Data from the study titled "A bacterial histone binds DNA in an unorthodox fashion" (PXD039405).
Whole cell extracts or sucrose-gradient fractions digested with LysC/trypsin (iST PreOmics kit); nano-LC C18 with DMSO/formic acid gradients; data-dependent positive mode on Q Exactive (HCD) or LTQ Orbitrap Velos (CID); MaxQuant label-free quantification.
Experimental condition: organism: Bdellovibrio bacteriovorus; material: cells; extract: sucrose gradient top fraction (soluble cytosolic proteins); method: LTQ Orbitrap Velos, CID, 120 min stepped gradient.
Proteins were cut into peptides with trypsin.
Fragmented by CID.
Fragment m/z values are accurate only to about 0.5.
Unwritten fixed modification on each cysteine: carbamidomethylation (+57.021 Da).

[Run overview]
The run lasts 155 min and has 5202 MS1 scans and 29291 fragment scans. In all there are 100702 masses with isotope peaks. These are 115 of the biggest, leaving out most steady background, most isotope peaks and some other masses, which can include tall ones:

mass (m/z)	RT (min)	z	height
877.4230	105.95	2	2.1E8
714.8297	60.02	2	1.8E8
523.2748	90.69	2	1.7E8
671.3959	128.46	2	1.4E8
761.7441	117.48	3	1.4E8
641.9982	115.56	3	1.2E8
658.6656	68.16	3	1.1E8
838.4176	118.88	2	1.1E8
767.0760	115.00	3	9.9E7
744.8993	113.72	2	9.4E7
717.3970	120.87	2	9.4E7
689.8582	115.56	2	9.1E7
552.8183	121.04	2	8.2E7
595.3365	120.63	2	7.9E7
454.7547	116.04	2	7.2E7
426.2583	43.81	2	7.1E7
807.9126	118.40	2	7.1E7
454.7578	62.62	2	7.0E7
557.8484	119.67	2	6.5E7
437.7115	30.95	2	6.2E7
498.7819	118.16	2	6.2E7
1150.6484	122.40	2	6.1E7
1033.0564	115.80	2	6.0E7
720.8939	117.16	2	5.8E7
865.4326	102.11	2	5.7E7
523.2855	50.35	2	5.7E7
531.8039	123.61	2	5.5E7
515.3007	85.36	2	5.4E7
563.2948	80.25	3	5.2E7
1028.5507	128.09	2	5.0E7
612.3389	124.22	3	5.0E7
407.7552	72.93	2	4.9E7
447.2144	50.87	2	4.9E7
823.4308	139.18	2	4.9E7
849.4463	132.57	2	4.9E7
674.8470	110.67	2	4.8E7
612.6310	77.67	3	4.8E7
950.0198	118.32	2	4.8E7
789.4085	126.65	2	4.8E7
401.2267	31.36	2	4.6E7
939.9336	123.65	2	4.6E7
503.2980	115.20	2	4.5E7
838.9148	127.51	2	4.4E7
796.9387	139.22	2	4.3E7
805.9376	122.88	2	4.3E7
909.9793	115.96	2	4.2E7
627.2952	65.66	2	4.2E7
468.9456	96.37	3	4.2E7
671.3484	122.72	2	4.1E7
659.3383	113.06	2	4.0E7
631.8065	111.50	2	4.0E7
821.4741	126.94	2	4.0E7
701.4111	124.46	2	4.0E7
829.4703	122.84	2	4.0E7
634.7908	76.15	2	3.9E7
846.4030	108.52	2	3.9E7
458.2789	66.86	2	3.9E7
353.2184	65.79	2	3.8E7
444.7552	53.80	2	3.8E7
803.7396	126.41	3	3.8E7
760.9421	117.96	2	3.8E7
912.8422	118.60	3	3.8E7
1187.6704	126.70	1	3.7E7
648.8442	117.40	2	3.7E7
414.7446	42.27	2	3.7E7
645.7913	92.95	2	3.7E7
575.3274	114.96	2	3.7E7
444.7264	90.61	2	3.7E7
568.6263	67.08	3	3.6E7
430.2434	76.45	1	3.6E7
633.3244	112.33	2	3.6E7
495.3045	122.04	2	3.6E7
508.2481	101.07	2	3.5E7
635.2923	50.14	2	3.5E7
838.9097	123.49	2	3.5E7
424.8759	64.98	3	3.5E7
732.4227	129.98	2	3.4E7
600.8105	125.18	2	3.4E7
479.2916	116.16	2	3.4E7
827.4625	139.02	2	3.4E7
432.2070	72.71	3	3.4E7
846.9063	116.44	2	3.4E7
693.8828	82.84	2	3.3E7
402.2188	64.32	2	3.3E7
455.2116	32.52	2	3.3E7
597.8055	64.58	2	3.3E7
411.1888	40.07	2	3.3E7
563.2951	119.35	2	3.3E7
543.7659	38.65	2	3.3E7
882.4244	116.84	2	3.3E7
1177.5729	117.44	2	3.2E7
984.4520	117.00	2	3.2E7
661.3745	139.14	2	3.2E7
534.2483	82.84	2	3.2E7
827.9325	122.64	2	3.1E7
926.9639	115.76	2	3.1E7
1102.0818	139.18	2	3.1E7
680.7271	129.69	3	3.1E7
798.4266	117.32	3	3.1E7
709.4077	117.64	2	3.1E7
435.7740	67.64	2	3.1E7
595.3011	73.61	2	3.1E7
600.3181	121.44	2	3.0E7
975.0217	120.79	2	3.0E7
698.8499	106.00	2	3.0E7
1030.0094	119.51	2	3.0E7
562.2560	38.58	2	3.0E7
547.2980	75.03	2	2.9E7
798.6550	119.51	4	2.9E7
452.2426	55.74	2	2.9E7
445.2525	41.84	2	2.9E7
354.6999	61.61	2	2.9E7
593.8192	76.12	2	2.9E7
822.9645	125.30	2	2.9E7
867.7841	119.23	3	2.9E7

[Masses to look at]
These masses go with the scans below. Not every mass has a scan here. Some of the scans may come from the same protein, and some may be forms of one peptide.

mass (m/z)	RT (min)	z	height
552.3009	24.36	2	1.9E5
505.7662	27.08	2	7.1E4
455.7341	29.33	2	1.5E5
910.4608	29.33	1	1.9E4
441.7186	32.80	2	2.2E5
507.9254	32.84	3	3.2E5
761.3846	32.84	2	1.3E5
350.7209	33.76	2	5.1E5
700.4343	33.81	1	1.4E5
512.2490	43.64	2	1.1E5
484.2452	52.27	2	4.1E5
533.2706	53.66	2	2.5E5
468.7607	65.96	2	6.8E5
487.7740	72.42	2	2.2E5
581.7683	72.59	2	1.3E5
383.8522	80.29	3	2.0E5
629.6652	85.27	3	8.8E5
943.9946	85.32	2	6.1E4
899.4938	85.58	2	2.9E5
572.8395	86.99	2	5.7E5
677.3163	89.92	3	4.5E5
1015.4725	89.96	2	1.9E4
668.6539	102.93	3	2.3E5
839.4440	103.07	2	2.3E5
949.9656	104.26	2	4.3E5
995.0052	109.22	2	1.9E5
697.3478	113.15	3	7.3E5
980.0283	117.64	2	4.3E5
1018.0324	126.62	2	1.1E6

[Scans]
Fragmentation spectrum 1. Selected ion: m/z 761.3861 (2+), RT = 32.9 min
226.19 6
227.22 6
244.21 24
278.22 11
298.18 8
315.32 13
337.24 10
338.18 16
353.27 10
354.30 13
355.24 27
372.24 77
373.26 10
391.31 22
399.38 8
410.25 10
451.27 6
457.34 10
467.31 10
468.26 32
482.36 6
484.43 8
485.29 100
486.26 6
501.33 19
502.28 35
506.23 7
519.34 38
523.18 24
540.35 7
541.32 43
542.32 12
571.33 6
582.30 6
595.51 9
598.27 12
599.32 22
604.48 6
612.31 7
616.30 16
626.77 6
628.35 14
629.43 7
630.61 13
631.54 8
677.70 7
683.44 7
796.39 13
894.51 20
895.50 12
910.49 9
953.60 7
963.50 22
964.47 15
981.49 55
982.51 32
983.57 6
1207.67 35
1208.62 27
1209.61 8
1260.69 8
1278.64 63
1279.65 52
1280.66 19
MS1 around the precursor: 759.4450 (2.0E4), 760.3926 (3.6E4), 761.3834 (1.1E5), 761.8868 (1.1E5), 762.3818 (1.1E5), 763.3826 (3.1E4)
Assignment: APTGERNPASPEAPK
Confidence: very high
Next best: none
Fragment ions: 226.19: y2-H2O, 244.21: y2, 298.18: y3-NH3, 315.32: y3, 541.32: y5, 542.32: y5 13C, 598.27: y11++, 604.48: b12++, 612.31: b6, 626.77: y12++, 628.35: y6, 629.43: y6 13C, 796.39: y8, 894.51: b9, 895.50: b9 13C, 910.49: y9, 953.60: a10, 963.50: b10-H2O, 981.49: b10, 982.51: b10 13C, 1207.67: b12, 1208.62: b12 13C, 1260.69: b13-H2O, 1278.64: b13, 1279.65: b13 13C

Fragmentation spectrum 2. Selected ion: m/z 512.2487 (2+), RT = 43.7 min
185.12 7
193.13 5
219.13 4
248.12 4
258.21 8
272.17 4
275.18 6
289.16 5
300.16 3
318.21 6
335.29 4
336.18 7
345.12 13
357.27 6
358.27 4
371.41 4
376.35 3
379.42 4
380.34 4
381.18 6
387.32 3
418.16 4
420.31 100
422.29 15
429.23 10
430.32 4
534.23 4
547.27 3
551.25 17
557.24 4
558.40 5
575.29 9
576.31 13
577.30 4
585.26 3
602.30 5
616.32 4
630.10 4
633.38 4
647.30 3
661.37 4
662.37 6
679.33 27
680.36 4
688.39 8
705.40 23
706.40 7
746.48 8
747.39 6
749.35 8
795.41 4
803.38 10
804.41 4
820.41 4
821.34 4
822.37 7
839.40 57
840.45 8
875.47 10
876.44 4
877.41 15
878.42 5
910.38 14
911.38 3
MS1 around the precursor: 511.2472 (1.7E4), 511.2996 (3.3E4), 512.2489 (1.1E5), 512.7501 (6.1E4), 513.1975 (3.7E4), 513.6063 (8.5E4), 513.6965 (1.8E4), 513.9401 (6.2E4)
Assignment: LACQEFQK
Confidence: very high
Next best: none
Fragment ions: 185.12: b2, 258.21: y2-NH3, 275.18: y2, 345.12: b3, 420.31: y6++, 422.29: y3, 534.23: y4-NH3, 551.25: y4, 585.26: b5-NH3, 602.30: b5, 661.37: y5-H2O, 662.37: y5-NH3, 679.33: y5, 680.36: y5 13C, 749.35: b6, 822.37: y6-NH3, 839.40: y6, 840.45: y6 13C, 877.41: b7, 878.42: b7 13C, 910.38: y7, 911.38: y7 13C

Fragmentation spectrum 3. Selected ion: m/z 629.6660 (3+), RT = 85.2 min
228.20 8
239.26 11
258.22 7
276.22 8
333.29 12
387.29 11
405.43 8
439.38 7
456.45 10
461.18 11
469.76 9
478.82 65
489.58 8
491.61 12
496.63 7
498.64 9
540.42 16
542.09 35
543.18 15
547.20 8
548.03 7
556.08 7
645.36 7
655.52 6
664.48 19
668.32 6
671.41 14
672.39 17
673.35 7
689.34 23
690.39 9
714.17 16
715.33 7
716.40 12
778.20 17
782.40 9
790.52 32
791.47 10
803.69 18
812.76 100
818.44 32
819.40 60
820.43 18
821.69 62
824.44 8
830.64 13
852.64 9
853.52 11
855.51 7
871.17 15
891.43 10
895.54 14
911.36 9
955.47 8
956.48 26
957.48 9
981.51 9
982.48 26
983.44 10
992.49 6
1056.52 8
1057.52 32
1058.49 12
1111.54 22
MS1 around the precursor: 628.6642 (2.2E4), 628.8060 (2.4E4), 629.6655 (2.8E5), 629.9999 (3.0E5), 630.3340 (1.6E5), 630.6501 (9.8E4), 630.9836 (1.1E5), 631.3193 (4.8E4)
Assignment: VKPQEELATTTEVQWK
Confidence: very high
Next best: none
Fragment ions: 228.20: b2, 333.29: y2, 439.38: b8-H2O++, 461.18: y3, 540.42: b10-H2O++, 655.52: b12-H2O++, 664.48: b12++, 671.41: y5-H2O, 672.39: y5-NH3, 673.35: y5-NH3 13C, 689.34: y5, 690.39: y5 13C, 714.17: b13++, 778.20: b14++, 790.52: y6, 791.47: y6 13C, 821.69: y14-H2O++, 824.44: b7, 830.64: y14++, 871.17: b15++, 891.43: y7, 895.54: b8, 992.49: y8

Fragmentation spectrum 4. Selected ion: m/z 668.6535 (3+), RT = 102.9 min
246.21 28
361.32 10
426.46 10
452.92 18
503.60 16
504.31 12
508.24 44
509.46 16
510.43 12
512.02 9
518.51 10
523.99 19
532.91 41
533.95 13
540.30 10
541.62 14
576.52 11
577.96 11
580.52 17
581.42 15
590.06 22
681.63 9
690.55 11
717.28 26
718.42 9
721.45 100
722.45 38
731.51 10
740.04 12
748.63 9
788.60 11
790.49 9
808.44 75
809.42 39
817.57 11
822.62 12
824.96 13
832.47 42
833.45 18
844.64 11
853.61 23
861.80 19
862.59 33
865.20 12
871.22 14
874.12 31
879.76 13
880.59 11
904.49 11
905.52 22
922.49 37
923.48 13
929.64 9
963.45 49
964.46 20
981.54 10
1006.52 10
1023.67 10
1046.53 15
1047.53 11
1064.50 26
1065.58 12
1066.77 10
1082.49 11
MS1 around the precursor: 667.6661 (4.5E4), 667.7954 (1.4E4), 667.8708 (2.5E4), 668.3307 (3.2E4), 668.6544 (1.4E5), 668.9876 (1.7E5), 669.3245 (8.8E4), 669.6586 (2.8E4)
Assignment: EQLNHIDMTNSGGVFDVK
Confidence: very high
Next best: none
Fragment ions: 246.21: y2, 361.32: y3 or y7++, 508.24: y4, 532.91: b9-H2O++, 577.96: y11++, 721.45: y7, 722.45: y7 13C, 740.04: b14-H2O++, 808.44: y8, 809.42: y8 13C, 817.57: y15++, 822.62: b15++, 832.47: b7-H2O, 833.45: b7-H2O 13C, 874.12: y16++, 922.49: y9, 923.48: y9 13C, 929.64: b17++, 963.45: b8-H2O, 981.54: b8, 1006.52: y10-NH3, 1023.67: y10, 1064.50: b9-H2O, 1065.58: b9-H2O 13C, 1082.49: b9

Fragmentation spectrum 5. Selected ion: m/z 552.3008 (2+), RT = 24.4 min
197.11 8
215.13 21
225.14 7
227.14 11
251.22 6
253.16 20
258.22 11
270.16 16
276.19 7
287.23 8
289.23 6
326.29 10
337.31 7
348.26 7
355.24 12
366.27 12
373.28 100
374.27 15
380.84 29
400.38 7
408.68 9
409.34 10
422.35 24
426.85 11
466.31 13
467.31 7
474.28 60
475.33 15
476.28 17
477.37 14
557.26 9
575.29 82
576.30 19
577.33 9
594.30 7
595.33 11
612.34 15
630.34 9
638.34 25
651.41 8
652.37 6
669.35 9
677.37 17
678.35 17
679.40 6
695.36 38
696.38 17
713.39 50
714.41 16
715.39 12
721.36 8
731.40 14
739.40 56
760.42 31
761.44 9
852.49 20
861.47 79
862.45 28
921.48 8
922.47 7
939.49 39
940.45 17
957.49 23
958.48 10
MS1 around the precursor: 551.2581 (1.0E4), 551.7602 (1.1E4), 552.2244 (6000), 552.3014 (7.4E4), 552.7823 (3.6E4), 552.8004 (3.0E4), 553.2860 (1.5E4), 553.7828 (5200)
Assignment: no reliable match

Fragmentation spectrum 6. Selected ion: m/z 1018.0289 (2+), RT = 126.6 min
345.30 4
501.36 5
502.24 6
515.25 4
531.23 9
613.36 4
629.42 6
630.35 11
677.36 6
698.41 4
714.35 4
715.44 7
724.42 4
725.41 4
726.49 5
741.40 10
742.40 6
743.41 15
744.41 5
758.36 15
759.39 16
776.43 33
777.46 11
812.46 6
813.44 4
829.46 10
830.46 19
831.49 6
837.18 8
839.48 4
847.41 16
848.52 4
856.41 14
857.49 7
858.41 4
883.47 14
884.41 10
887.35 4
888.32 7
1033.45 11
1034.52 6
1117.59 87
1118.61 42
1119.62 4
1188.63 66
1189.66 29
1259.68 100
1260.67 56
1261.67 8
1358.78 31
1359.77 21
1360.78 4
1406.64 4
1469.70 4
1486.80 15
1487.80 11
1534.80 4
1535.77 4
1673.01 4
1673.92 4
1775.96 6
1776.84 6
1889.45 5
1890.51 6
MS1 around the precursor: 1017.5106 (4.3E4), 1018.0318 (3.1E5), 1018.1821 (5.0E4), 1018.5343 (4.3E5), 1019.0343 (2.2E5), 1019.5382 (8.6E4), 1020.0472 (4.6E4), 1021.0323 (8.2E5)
Assignment: NFTWQVAADPEFQQIIK
Confidence: high
Next best: none
Fragment ions: 345.30: b3-H2O, 501.36: y4, 531.23: b4-H2O, 629.42: y5, 630.35: y11++, 677.36: b5, 758.36: b6-H2O, 759.39: b6-NH3, 776.43: y6 or b6, 829.46: b7-H2O, 830.46: b7-NH3, 831.49: b7-NH3 13C, 837.18: y14++, 847.41: b7, 848.52: b7 13C, 1033.45: b9, 1034.52: b9 13C, 1117.59: y9, 1118.61: y9 13C, 1188.63: y10, 1189.66: y10 13C, 1259.68: y11, 1260.67: y11 13C, 1358.78: y12, 1359.77: y12 13C, 1406.64: b12, 1469.70: y13-NH3, 1486.80: y13, 1487.80: y13 13C, 1534.80: b13, 1535.77: b13 13C, 1673.01: y14, 1673.92: y14 13C, 1775.96: b15, 1776.84: b15 13C

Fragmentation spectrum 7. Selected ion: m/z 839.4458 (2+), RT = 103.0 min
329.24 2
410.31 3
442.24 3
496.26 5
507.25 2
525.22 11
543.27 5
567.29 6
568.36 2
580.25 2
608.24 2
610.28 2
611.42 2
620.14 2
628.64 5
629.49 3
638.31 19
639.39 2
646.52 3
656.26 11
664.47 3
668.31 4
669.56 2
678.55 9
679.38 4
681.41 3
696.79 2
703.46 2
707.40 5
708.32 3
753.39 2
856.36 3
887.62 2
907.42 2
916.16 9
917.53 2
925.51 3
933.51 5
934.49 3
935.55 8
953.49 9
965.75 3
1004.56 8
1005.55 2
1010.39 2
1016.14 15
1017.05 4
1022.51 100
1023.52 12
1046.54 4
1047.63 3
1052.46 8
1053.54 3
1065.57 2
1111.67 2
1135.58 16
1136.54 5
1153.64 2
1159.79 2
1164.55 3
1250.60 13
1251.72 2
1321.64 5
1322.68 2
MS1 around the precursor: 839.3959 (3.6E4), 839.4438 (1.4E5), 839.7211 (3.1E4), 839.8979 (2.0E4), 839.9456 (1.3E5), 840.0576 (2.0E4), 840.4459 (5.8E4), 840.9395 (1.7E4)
Assignment: TIAAADLPTVGTAGTYR
Confidence: very high
Next best: none
Fragment ions: 410.31: b5-H2O, 496.26: y4, 525.22: b6-H2O, 543.27: b6, 567.29: y5, 568.36: y5 13C, 638.31: b7-H2O, 639.39: b7-H2O 13C, 656.26: b7, 668.31: y6, 707.40: y7-H2O, 753.39: b8, 907.42: y9-H2O, 935.55: b10-H2O, 953.49: b10, 1004.56: y10-H2O, 1010.39: b11, 1022.51: y10, 1023.52: y10 13C, 1111.67: b12, 1135.58: y11, 1136.54: y11 13C, 1164.55: b13-H2O, 1250.60: y12, 1251.72: y12 13C, 1321.64: y13

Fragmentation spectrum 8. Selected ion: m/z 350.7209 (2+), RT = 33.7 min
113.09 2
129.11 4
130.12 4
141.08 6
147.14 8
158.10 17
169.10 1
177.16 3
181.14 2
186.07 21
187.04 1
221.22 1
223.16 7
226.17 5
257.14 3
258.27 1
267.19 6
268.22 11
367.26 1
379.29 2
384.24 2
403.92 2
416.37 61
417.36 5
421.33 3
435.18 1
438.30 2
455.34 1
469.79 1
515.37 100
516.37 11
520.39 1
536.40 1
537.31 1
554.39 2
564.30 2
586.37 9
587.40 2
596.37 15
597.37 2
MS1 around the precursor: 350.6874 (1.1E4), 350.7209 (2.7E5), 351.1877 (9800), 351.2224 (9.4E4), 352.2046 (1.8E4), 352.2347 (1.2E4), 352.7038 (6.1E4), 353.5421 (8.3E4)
Assignment: NAVVAVK
Confidence: very high
Next best: none
Fragment ions: 129.11: y1-H2O, 130.12: y1-NH3, 147.14: y1, 158.10: a2, 186.07: b2, 257.14: a3, 267.19: b3-H2O, 268.22: b3-NH3, 384.24: b4, 416.37: y4, 417.36: y4 13C, 515.37: y5, 516.37: y5 13C, 586.37: y6, 587.40: y6 13C

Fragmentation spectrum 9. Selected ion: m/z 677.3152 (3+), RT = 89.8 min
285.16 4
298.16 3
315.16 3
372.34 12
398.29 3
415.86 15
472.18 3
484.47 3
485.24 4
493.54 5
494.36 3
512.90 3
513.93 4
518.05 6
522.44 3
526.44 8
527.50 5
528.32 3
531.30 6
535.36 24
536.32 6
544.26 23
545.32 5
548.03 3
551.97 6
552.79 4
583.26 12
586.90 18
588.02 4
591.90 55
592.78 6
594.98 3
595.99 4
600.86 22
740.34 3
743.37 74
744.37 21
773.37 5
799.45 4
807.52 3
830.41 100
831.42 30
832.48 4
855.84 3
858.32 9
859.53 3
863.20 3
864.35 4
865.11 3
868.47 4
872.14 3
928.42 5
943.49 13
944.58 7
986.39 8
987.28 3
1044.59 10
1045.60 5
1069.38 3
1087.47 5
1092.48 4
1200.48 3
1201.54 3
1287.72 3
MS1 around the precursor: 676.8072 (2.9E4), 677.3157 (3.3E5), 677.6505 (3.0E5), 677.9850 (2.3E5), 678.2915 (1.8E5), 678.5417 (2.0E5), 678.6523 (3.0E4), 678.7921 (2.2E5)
Assignment: FHDGSQWQTISPDNEIR
Confidence: very high
Next best: none
Fragment ions: 285.16: b2, 372.34: y6++, 415.86: y7++, 472.18: y8++, 531.30: y4, 535.36: b9-H2O++, 544.26: b5 or b9++, 586.90: y10++, 591.90: b10-H2O++, 600.86: b10++, 743.37: y6, 744.37: y6 13C, 830.41: y7, 831.42: y7 13C, 858.32: b7, 928.42: b16++, 943.49: y8, 944.58: y8 13C, 986.39: b8, 987.28: b8 13C, 1044.59: y9, 1045.60: y9 13C, 1087.47: b9, 1200.48: b10, 1287.72: b11

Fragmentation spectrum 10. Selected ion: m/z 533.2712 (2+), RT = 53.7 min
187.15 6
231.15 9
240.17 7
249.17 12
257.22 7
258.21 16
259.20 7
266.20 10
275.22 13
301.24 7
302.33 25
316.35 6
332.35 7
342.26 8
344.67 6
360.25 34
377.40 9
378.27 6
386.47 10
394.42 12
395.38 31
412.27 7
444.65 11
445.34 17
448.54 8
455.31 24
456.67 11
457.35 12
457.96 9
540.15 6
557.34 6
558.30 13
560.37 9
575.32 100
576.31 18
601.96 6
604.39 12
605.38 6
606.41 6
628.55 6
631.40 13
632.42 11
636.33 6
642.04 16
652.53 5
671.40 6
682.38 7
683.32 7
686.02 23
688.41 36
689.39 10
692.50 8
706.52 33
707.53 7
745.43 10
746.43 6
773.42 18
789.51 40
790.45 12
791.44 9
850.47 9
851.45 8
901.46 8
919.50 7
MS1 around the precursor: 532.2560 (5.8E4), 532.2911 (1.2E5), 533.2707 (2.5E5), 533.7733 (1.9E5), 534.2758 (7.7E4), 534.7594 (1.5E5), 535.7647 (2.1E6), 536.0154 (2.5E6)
Assignment: EFTLYHQK
Confidence: very high
Next best: none
Fragment ions: 249.17: a2, 257.22: y2-H2O, 258.21: y2-NH3, 275.22: y2, 360.25: b3-H2O, 395.38: y6++, 412.27: y3, 557.34: y4-H2O, 558.30: y4-NH3, 575.32: y4, 576.31: y4 13C, 636.33: b5-H2O, 671.40: y5-NH3, 688.41: y5, 689.39: y5 13C, 773.42: b6-H2O, 789.51: y6, 790.45: y6 13C, 901.46: b7-H2O

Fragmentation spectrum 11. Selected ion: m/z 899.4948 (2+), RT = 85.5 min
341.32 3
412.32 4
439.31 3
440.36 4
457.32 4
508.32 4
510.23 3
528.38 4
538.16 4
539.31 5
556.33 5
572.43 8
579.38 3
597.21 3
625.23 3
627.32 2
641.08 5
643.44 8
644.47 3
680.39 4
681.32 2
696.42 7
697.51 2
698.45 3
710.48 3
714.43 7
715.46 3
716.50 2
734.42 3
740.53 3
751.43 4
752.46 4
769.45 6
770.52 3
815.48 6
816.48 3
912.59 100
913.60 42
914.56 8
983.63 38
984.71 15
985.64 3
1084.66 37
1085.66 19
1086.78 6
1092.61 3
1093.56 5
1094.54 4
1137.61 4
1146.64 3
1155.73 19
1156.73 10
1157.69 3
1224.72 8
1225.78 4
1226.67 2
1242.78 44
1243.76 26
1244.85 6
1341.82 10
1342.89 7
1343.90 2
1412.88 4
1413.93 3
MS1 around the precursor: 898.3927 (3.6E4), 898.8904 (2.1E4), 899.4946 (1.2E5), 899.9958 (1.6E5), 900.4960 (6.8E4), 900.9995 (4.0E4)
Assignment: VQGTAVSATAPTAAGQVLR
Confidence: very high
Next best: none
Fragment ions: 439.31: b5-H2O, 440.36: b5-NH3, 457.32: b5, 528.38: a6, 539.31: b6-NH3, 556.33: b6, 572.43: y5, 912.59: y9, 913.60: y9 13C, 983.63: y10, 984.71: y10 13C, 1084.66: y11, 1085.66: y11 13C, 1155.73: y12, 1156.73: y12 13C, 1224.72: y13-H2O, 1226.67: b14, 1242.78: y13, 1243.76: y13 13C, 1341.82: y14, 1342.89: y14 13C, 1412.88: y15, 1413.93: y15 13C

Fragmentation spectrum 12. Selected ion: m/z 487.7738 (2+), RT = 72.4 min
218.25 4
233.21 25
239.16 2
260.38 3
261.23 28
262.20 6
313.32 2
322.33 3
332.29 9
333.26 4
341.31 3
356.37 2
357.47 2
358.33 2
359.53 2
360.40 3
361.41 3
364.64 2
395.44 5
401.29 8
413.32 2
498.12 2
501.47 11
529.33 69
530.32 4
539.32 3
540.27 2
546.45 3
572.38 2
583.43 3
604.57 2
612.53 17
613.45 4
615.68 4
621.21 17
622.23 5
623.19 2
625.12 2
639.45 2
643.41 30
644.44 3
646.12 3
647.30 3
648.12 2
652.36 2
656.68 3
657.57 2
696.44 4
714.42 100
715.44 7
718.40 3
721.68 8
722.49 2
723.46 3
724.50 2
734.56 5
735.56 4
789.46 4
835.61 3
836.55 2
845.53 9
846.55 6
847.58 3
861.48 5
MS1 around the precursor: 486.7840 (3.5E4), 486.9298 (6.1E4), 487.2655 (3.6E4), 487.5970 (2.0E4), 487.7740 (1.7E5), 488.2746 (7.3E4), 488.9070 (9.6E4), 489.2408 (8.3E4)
Assignment: LFANPGISR
Confidence: very high
Next best: none
Fragment ions: 233.21: a2, 261.23: b2, 262.20: y2, 332.29: b3, 529.33: y5, 530.32: y5 13C, 583.43: b6-NH3, 643.41: y6, 644.44: y6 13C, 714.42: y7, 715.44: y7 13C, 861.48: y8

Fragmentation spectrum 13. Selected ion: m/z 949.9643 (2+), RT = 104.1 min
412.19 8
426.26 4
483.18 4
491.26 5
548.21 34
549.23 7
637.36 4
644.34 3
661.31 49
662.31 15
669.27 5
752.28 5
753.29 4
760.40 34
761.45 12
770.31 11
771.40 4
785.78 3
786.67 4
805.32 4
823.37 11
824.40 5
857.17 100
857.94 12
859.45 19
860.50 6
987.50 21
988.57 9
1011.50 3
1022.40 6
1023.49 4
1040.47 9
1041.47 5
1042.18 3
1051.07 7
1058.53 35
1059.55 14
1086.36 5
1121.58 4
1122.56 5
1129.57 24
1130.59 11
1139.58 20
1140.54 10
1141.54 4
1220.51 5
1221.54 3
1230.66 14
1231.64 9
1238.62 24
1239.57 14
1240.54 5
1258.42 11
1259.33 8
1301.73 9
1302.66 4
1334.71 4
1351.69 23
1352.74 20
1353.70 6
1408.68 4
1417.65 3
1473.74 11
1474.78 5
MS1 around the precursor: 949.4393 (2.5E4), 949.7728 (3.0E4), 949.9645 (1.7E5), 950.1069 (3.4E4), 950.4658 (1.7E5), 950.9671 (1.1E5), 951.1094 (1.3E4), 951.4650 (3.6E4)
Assignment: DAPAAGDATAAQVVLGNDSR
Confidence: very high
Next best: none
Fragment ions: 426.26: b5, 483.18: b6, 491.26: y4, 548.21: y5, 549.23: y5 13C, 644.34: y6-NH3, 661.31: y6, 662.31: y6 13C, 669.27: b8, 752.28: b9-H2O, 760.40: y7, 761.45: y7 13C, 770.31: b9, 771.40: b9 13C, 823.37: b10-H2O, 824.40: b10-H2O 13C, 857.17: y18++, 859.45: y8, 860.50: y8 13C, 987.50: y9, 988.57: y9 13C, 1022.40: b12-H2O, 1040.47: b12, 1058.53: y10, 1059.55: y10 13C, 1121.58: b13-H2O, 1122.56: b13-NH3, 1129.57: y11, 1130.59: y11 13C, 1139.58: b13, 1140.54: b13 13C, 1220.51: b14-H2O, 1230.66: y12, 1231.64: y12 13C, 1238.62: b14, 1239.57: b14 13C, 1301.73: y13, 1302.66: y13 13C, 1334.71: b15-NH3, 1351.69: b15, 1352.74: b15 13C, 1408.68: b16, 1473.74: y15, 1474.78: y15 13C

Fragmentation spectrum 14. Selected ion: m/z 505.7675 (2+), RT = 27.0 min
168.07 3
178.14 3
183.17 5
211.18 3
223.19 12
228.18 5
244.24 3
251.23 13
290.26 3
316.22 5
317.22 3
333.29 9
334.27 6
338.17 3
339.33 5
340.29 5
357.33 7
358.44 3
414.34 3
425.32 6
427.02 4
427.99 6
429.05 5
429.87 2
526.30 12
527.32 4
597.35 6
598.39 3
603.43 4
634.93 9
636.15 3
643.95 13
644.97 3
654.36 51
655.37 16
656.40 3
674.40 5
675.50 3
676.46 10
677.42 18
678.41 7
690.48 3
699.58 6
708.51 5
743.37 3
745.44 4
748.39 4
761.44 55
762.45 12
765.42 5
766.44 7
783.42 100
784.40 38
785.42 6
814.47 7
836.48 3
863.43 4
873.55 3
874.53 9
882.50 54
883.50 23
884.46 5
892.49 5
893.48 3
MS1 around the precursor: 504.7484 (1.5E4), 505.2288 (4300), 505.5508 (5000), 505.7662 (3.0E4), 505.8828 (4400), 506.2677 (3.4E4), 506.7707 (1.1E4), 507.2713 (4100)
Assignment: KVEGATSYR
Confidence: very high
Next best: none
Fragment ions: 211.18: b2-NH3, 228.18: b2, 338.17: y2, 339.33: b3-H2O, 340.29: b3-NH3, 357.33: b3, 414.34: b4, 425.32: y3, 526.30: y4, 527.32: y4 13C, 597.35: y5, 598.39: y5 13C, 654.36: y6, 765.42: y7-H2O, 766.44: y7-NH3, 783.42: y7, 784.40: y7 13C, 836.48: b8, 882.50: y8, 883.50: y8 13C

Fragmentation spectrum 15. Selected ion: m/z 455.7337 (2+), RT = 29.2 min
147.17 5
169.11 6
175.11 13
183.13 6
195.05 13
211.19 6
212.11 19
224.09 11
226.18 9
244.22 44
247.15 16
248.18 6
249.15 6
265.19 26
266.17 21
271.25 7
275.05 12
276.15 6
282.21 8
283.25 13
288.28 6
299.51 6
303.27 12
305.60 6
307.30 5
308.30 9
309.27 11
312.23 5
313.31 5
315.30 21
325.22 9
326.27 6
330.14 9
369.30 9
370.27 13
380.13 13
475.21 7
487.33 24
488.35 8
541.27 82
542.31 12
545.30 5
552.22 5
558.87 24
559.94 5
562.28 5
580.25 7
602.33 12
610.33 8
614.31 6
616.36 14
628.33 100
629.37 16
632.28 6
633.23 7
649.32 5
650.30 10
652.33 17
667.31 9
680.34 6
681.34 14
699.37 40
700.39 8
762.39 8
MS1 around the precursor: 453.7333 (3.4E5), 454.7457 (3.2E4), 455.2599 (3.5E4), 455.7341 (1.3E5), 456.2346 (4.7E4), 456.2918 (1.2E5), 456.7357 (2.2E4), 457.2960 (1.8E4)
Relative to scan 1, this peptide measures about 611.30 Da lighter. Shared peaks include scan 1's y2, y3, y5 and y6. Moved by the same mass: scan 1's b9 to 283.25 (b3 here), b10 to 370.27 (b4 here), b13 to 667.31 (b7 here).
Assignment: NPASPEAPK
Confidence: very high
Next best: none
Fragment ions: 147.17: y1, 195.05: b2-NH3, 212.11: b2, 226.18: y2-H2O, 244.22: y2, 265.19: b3-H2O, 271.25: y5++, 283.25: b3, 315.30: y3, 370.27: b4, 541.27: y5, 542.31: y5 13C, 610.33: y6-H2O, 628.33: y6, 629.37: y6 13C, 649.32: b7-H2O, 650.30: b7-NH3, 667.31: b7, 681.34: y7-H2O, 699.37: y7, 700.39: y7 13C

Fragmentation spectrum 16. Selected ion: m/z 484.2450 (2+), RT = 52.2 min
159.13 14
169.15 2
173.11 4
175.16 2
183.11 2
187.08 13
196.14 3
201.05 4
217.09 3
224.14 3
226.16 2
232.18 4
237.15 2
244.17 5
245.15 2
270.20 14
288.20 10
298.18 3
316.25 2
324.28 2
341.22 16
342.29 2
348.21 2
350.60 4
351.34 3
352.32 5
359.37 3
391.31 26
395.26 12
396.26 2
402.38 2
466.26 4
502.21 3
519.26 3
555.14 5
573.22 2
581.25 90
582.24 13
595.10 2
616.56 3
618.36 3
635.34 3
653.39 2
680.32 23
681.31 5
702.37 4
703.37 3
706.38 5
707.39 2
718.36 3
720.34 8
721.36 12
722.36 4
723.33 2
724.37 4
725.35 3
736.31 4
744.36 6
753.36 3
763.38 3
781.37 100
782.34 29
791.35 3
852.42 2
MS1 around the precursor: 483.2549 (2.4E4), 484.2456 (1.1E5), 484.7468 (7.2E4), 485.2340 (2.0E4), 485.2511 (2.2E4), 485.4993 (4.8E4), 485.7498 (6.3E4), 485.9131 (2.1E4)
Assignment: SVTVDAYGR
Confidence: very high
Next best: none
Fragment ions: 159.13: a2, 187.08: b2, 232.18: y2, 270.20: b3-H2O, 288.20: b3, 391.31: y7++, 395.26: y3, 396.26: y3 13C, 466.26: y4, 502.21: b5, 581.25: y5, 582.24: y5 13C, 680.32: y6, 681.31: y6 13C, 718.36: b7-H2O, 736.31: b7, 763.38: y7-H2O, 781.37: y7, 782.34: y7 13C

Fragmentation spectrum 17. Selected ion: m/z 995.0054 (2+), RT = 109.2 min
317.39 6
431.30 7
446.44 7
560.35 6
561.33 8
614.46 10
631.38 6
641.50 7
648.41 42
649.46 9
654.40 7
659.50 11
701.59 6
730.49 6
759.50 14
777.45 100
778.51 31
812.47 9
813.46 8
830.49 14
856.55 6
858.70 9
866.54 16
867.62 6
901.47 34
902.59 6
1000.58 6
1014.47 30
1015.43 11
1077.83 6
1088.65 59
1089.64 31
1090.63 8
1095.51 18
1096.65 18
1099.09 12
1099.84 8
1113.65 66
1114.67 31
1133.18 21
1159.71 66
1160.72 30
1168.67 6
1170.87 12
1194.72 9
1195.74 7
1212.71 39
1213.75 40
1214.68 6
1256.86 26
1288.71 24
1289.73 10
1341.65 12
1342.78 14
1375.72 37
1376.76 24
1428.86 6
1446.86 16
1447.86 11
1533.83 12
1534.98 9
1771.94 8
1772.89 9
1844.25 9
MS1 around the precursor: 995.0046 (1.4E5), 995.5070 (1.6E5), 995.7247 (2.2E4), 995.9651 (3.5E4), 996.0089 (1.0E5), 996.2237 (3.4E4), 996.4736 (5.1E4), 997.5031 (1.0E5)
Assignment: LVNESASEALVVESDEVAK
Confidence: very high
Next best: none
Fragment ions: 317.39: y3, 446.44: y4, 561.33: y5, 614.46: b6, 631.38: y6-NH3, 648.41: y6, 649.46: y6 13C, 701.59: b7, 759.50: y7-H2O, 777.45: y7, 778.51: y7 13C, 812.47: b8-H2O, 830.49: b8, 901.47: b9, 902.59: b9 13C, 1014.47: b10, 1015.43: b10 13C, 1088.65: y10, 1089.64: y10 13C, 1096.65: b11-NH3, 1113.65: b11, 1114.67: b11 13C, 1159.71: y11, 1160.72: y11 13C, 1194.72: b12-H2O, 1212.71: b12, 1288.71: y12, 1289.73: y12 13C, 1341.65: b13, 1375.72: y13, 1376.76: y13 13C, 1446.86: y14, 1447.86: y14 13C, 1533.83: y15, 1534.98: y15 13C, 1771.94: b17, 1772.89: b17 13C

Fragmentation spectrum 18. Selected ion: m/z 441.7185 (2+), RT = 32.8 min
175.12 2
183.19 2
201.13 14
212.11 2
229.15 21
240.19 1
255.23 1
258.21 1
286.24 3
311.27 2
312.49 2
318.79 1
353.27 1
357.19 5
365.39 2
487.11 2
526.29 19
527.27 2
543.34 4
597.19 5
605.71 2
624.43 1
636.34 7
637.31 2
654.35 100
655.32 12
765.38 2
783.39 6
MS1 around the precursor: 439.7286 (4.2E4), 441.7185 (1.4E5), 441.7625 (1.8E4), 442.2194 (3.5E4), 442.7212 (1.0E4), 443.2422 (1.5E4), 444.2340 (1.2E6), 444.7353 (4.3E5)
Relative to scan 14, the neutral mass is about 128.10 Da lighter. The peaks in common include scan 14's y4, y5, y6 and y7. Shifted by that mass: scan 14's b3 to 229.15 (b2 here), b4 to 286.24 (b3 here).
Assignment: VEGATSYR
Confidence: very high
Next best: none
Fragment ions: 175.12: y1, 201.13: a2, 229.15: b2, 286.24: b3, 357.19: b4, 526.29: y4, 597.19: y5, 636.34: y6-H2O, 654.35: y6, 655.32: y6 13C, 783.39: y7

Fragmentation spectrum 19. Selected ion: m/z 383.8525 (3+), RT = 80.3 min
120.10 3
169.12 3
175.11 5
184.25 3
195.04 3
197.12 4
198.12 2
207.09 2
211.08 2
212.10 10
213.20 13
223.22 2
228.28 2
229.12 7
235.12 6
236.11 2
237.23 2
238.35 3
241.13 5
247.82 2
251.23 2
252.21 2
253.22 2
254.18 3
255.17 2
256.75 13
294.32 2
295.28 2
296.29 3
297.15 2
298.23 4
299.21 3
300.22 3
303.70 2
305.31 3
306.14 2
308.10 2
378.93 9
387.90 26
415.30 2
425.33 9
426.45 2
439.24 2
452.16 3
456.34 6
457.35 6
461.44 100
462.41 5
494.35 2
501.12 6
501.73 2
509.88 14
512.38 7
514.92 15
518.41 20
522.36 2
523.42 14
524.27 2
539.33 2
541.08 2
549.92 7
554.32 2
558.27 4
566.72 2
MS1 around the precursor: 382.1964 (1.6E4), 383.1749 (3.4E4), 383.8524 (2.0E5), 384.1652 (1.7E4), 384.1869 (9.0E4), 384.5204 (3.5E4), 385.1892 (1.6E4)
Assignment: NNFDFSHLR
Confidence: very high
Next best: none
Fragment ions: 120.10: immonium F, 175.11: y1, 212.10: b2-NH3, 213.20: y3++, 229.12: b2, 256.75: y4++, 378.93: y6-H2O++, 387.90: y6++, 425.33: y3, 426.45: y3 13C, 461.44: y7++, 512.38: y4, 518.41: y8++

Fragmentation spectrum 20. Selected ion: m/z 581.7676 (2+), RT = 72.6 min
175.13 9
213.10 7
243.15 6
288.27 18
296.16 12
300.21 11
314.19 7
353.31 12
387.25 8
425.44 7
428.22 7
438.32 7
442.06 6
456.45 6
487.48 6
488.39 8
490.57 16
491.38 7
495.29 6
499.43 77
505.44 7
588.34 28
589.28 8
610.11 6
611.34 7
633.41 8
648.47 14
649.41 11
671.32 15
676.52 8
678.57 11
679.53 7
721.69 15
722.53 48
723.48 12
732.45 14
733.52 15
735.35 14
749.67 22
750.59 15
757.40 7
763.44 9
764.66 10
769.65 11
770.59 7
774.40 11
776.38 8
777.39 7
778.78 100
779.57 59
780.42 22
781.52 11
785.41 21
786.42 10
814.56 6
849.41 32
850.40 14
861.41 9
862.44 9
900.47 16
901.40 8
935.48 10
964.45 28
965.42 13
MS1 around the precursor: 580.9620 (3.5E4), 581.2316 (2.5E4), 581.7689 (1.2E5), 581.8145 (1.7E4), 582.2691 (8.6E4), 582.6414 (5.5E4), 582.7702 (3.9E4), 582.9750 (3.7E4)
Assignment: TPDNM(ox)NWLR
Confidence: high
Next best: none
Fragment ions: 175.13: y1, 288.27: y2, 296.16: b3-H2O, 314.19: b3, 425.44: y6++, 428.22: b4, 588.34: y4, 589.28: y4 13C, 671.32: b6-H2O, 735.35: y5, 849.41: y6, 850.40: y6 13C, 964.45: y7, 965.42: y7 13C

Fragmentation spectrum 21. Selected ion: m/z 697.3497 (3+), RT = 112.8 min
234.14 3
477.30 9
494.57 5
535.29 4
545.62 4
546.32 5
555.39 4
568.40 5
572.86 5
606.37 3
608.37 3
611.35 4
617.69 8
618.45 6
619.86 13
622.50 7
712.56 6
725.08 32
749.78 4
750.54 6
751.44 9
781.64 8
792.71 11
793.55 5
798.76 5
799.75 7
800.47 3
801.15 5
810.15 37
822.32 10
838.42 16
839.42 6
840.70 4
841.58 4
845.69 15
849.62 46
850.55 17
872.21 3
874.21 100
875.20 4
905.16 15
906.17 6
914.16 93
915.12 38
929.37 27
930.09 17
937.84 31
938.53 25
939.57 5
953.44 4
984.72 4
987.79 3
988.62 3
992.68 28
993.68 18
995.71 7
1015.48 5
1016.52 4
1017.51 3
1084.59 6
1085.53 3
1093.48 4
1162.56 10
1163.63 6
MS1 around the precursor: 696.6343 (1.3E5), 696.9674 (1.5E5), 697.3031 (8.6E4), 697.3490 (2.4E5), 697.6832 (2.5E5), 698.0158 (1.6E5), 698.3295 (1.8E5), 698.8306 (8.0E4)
Assignment: NTQGAGIGLGHFVFVDEGGSK
Confidence: very high
Next best: none
Fragment ions: 234.14: y2, 477.30: y5, 611.35: y11++, 725.08: y14++, 781.64: y15++, 810.15: y16++, 838.42: y8, 839.42: y8 13C, 845.69: y17++, 872.21: b17++, 874.21: y18++, 929.37: b19++ or y19-H2O++, 937.84: y19++ or y9, 1084.59: y10, 1085.53: y10 13C

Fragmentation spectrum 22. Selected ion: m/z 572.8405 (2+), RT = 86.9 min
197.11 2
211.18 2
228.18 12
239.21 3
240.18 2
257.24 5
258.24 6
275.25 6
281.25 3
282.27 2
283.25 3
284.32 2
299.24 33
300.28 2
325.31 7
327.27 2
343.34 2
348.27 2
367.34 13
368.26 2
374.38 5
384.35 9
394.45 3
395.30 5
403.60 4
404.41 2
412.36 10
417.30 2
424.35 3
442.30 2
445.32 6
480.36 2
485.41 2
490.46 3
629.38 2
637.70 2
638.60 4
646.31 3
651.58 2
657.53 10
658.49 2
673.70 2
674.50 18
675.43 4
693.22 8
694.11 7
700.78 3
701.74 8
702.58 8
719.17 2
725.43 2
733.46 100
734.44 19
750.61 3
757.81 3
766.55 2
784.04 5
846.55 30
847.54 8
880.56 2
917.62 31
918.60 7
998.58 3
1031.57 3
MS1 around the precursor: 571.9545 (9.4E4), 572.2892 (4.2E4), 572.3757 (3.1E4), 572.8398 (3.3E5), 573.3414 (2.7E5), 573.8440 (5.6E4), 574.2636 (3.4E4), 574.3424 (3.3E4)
Assignment: INALYVPVQK
Confidence: very high
Next best: none
Fragment ions: 211.18: b2-NH3, 228.18: b2, 257.24: y2-H2O, 258.24: y2-NH3, 275.25: y2, 281.25: b3-H2O, 299.24: b3, 367.34: y6++, 374.38: y3, 384.35: a4, 394.45: b4-H2O, 395.30: b4-NH3, 412.36: b4, 657.53: b6-NH3, 658.49: b6-NH3 13C, 674.50: b6, 675.43: b6 13C, 733.46: y6, 734.44: y6 13C, 846.55: y7, 847.54: y7 13C, 917.62: y8, 918.60: y8 13C, 998.58: b9, 1031.57: y9

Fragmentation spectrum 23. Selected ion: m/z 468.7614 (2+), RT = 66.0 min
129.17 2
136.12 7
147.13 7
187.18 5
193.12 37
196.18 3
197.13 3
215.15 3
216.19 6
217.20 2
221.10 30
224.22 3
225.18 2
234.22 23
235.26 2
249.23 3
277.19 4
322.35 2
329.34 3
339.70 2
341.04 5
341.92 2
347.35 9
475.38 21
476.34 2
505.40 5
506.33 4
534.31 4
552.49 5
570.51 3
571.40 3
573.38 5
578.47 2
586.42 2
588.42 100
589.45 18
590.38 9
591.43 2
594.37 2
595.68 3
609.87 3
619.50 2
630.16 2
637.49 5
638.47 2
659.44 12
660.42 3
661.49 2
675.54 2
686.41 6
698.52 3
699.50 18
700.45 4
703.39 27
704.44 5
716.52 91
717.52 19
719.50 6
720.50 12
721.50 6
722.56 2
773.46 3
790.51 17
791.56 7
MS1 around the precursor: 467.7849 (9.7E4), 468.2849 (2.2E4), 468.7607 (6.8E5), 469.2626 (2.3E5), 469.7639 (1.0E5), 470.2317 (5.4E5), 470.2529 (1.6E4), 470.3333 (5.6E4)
Assignment: GYQLQISK
Confidence: very high
Next best: none
Fragment ions: 129.17: y1-H2O, 136.12: immonium Y, 147.13: y1, 193.12: a2, 216.19: y2-H2O, 221.10: b2, 234.22: y2, 329.34: y3-H2O, 347.35: y3, 475.38: y4, 476.34: y4 13C, 570.51: y5-H2O, 573.38: b5-NH3, 588.42: y5, 589.45: y5 13C, 590.38: b5, 591.43: b5 13C, 686.41: b6-NH3, 698.52: y6-H2O, 699.50: y6-NH3, 700.45: y6-NH3 13C, 703.39: b6, 704.44: b6 13C, 716.52: y6, 717.52: y6 13C, 773.46: b7-NH3, 790.51: b7, 791.56: b7 13C

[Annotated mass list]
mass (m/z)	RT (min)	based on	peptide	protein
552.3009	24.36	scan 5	unknown	-
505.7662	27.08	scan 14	KVEGATSYR	FecR protein domain-containing protein (Q6MKI5)
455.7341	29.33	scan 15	NPASPEAPK	FecR protein domain-containing protein (Q6MKI5)
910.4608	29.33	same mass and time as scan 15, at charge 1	NPASPEAPK	FecR protein domain-containing protein (Q6MKI5)
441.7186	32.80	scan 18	VEGATSYR	FecR protein domain-containing protein (Q6MKI5)
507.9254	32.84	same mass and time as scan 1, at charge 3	APTGERNPASPEAPK	FecR protein domain-containing protein (Q6MKI5)
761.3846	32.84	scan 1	APTGERNPASPEAPK	FecR protein domain-containing protein (Q6MKI5)
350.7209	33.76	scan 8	NAVVAVK	FecR protein domain-containing protein (Q6MKI5)
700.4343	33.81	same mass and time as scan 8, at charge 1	NAVVAVK	FecR protein domain-containing protein (Q6MKI5)
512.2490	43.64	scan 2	LACQEFQK	Uncharacterized protein (Q6MH08)
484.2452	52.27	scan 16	SVTVDAYGR	Cell wall surface anchor family protein (Q6MK32)
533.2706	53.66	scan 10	EFTLYHQK	FecR protein domain-containing protein (Q6MKI5)
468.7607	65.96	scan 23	GYQLQISK	FecR protein domain-containing protein (Q6MKI5)
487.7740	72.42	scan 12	LFANPGISR	Cell wall surface anchor family protein (Q6MK32)
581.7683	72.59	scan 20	TPDNM(ox)NWLR	FecR protein domain-containing protein (Q6MKI5)
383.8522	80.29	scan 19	NNFDFSHLR	Uncharacterized protein (Q6MH08)
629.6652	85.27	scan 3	VKPQEELATTTEVQWK	FecR protein domain-containing protein (Q6MKI5)
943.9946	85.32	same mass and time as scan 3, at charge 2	VKPQEELATTTEVQWK	FecR protein domain-containing protein (Q6MKI5)
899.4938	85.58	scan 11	VQGTAVSATAPTAAGQVLR	Cell wall surface anchor family protein (Q6MK32)
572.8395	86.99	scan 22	INALYVPVQK	Uncharacterized protein (Q6MH08)
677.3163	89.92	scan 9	FHDGSQWQTISPDNEIR	Cell wall surface anchor family protein (Q6MK32)
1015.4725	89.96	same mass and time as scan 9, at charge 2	FHDGSQWQTISPDNEIR	Cell wall surface anchor family protein (Q6MK32)
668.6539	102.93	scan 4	EQLNHIDMTNSGGVFDVK	Cell wall surface anchor family protein (Q6MK32)
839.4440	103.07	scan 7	TIAAADLPTVGTAGTYR	Cell wall surface anchor family protein (Q6MK32)
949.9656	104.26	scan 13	DAPAAGDATAAQVVLGNDSR	Cell wall surface anchor family protein (Q6MK32)
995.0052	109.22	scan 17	LVNESASEALVVESDEVAK	Uncharacterized protein (Q6MH08)
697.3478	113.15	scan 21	NTQGAGIGLGHFVFVDEGGSK	Uncharacterized protein (Q6MH08)
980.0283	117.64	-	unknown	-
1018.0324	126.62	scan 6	NFTWQVAADPEFQQIIK	FecR protein domain-containing protein (Q6MKI5)

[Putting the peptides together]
- Scans 1, 3, 6, 8, 10, 14, 15, 18, 20 and 23: 10 peptides of FecR protein domain-containing protein (Bd2405, Q6MKI5). These scans cover residues 192-198, 215-223, 325-340, 347-363, 430-444, 455-462, 645-653 and 709-716 of its 722 residues.
- Scans 2, 17, 19, 21 and 22: 5 peptides of Uncharacterized protein (Bd3757, Q6MH08). These scans cover residues 56-64, 85-105, 107-114, 148-157 and 198-216 of its 226 residues.
- Scans 4, 7, 9, 11, 12, 13 and 16: 7 peptides of Cell wall surface anchor family protein (Bd2582, Q6MK32). These scans cover residues 64-81, 128-144, 292-300, 488-507, 850-868 and 952-977 of its 1416 residues.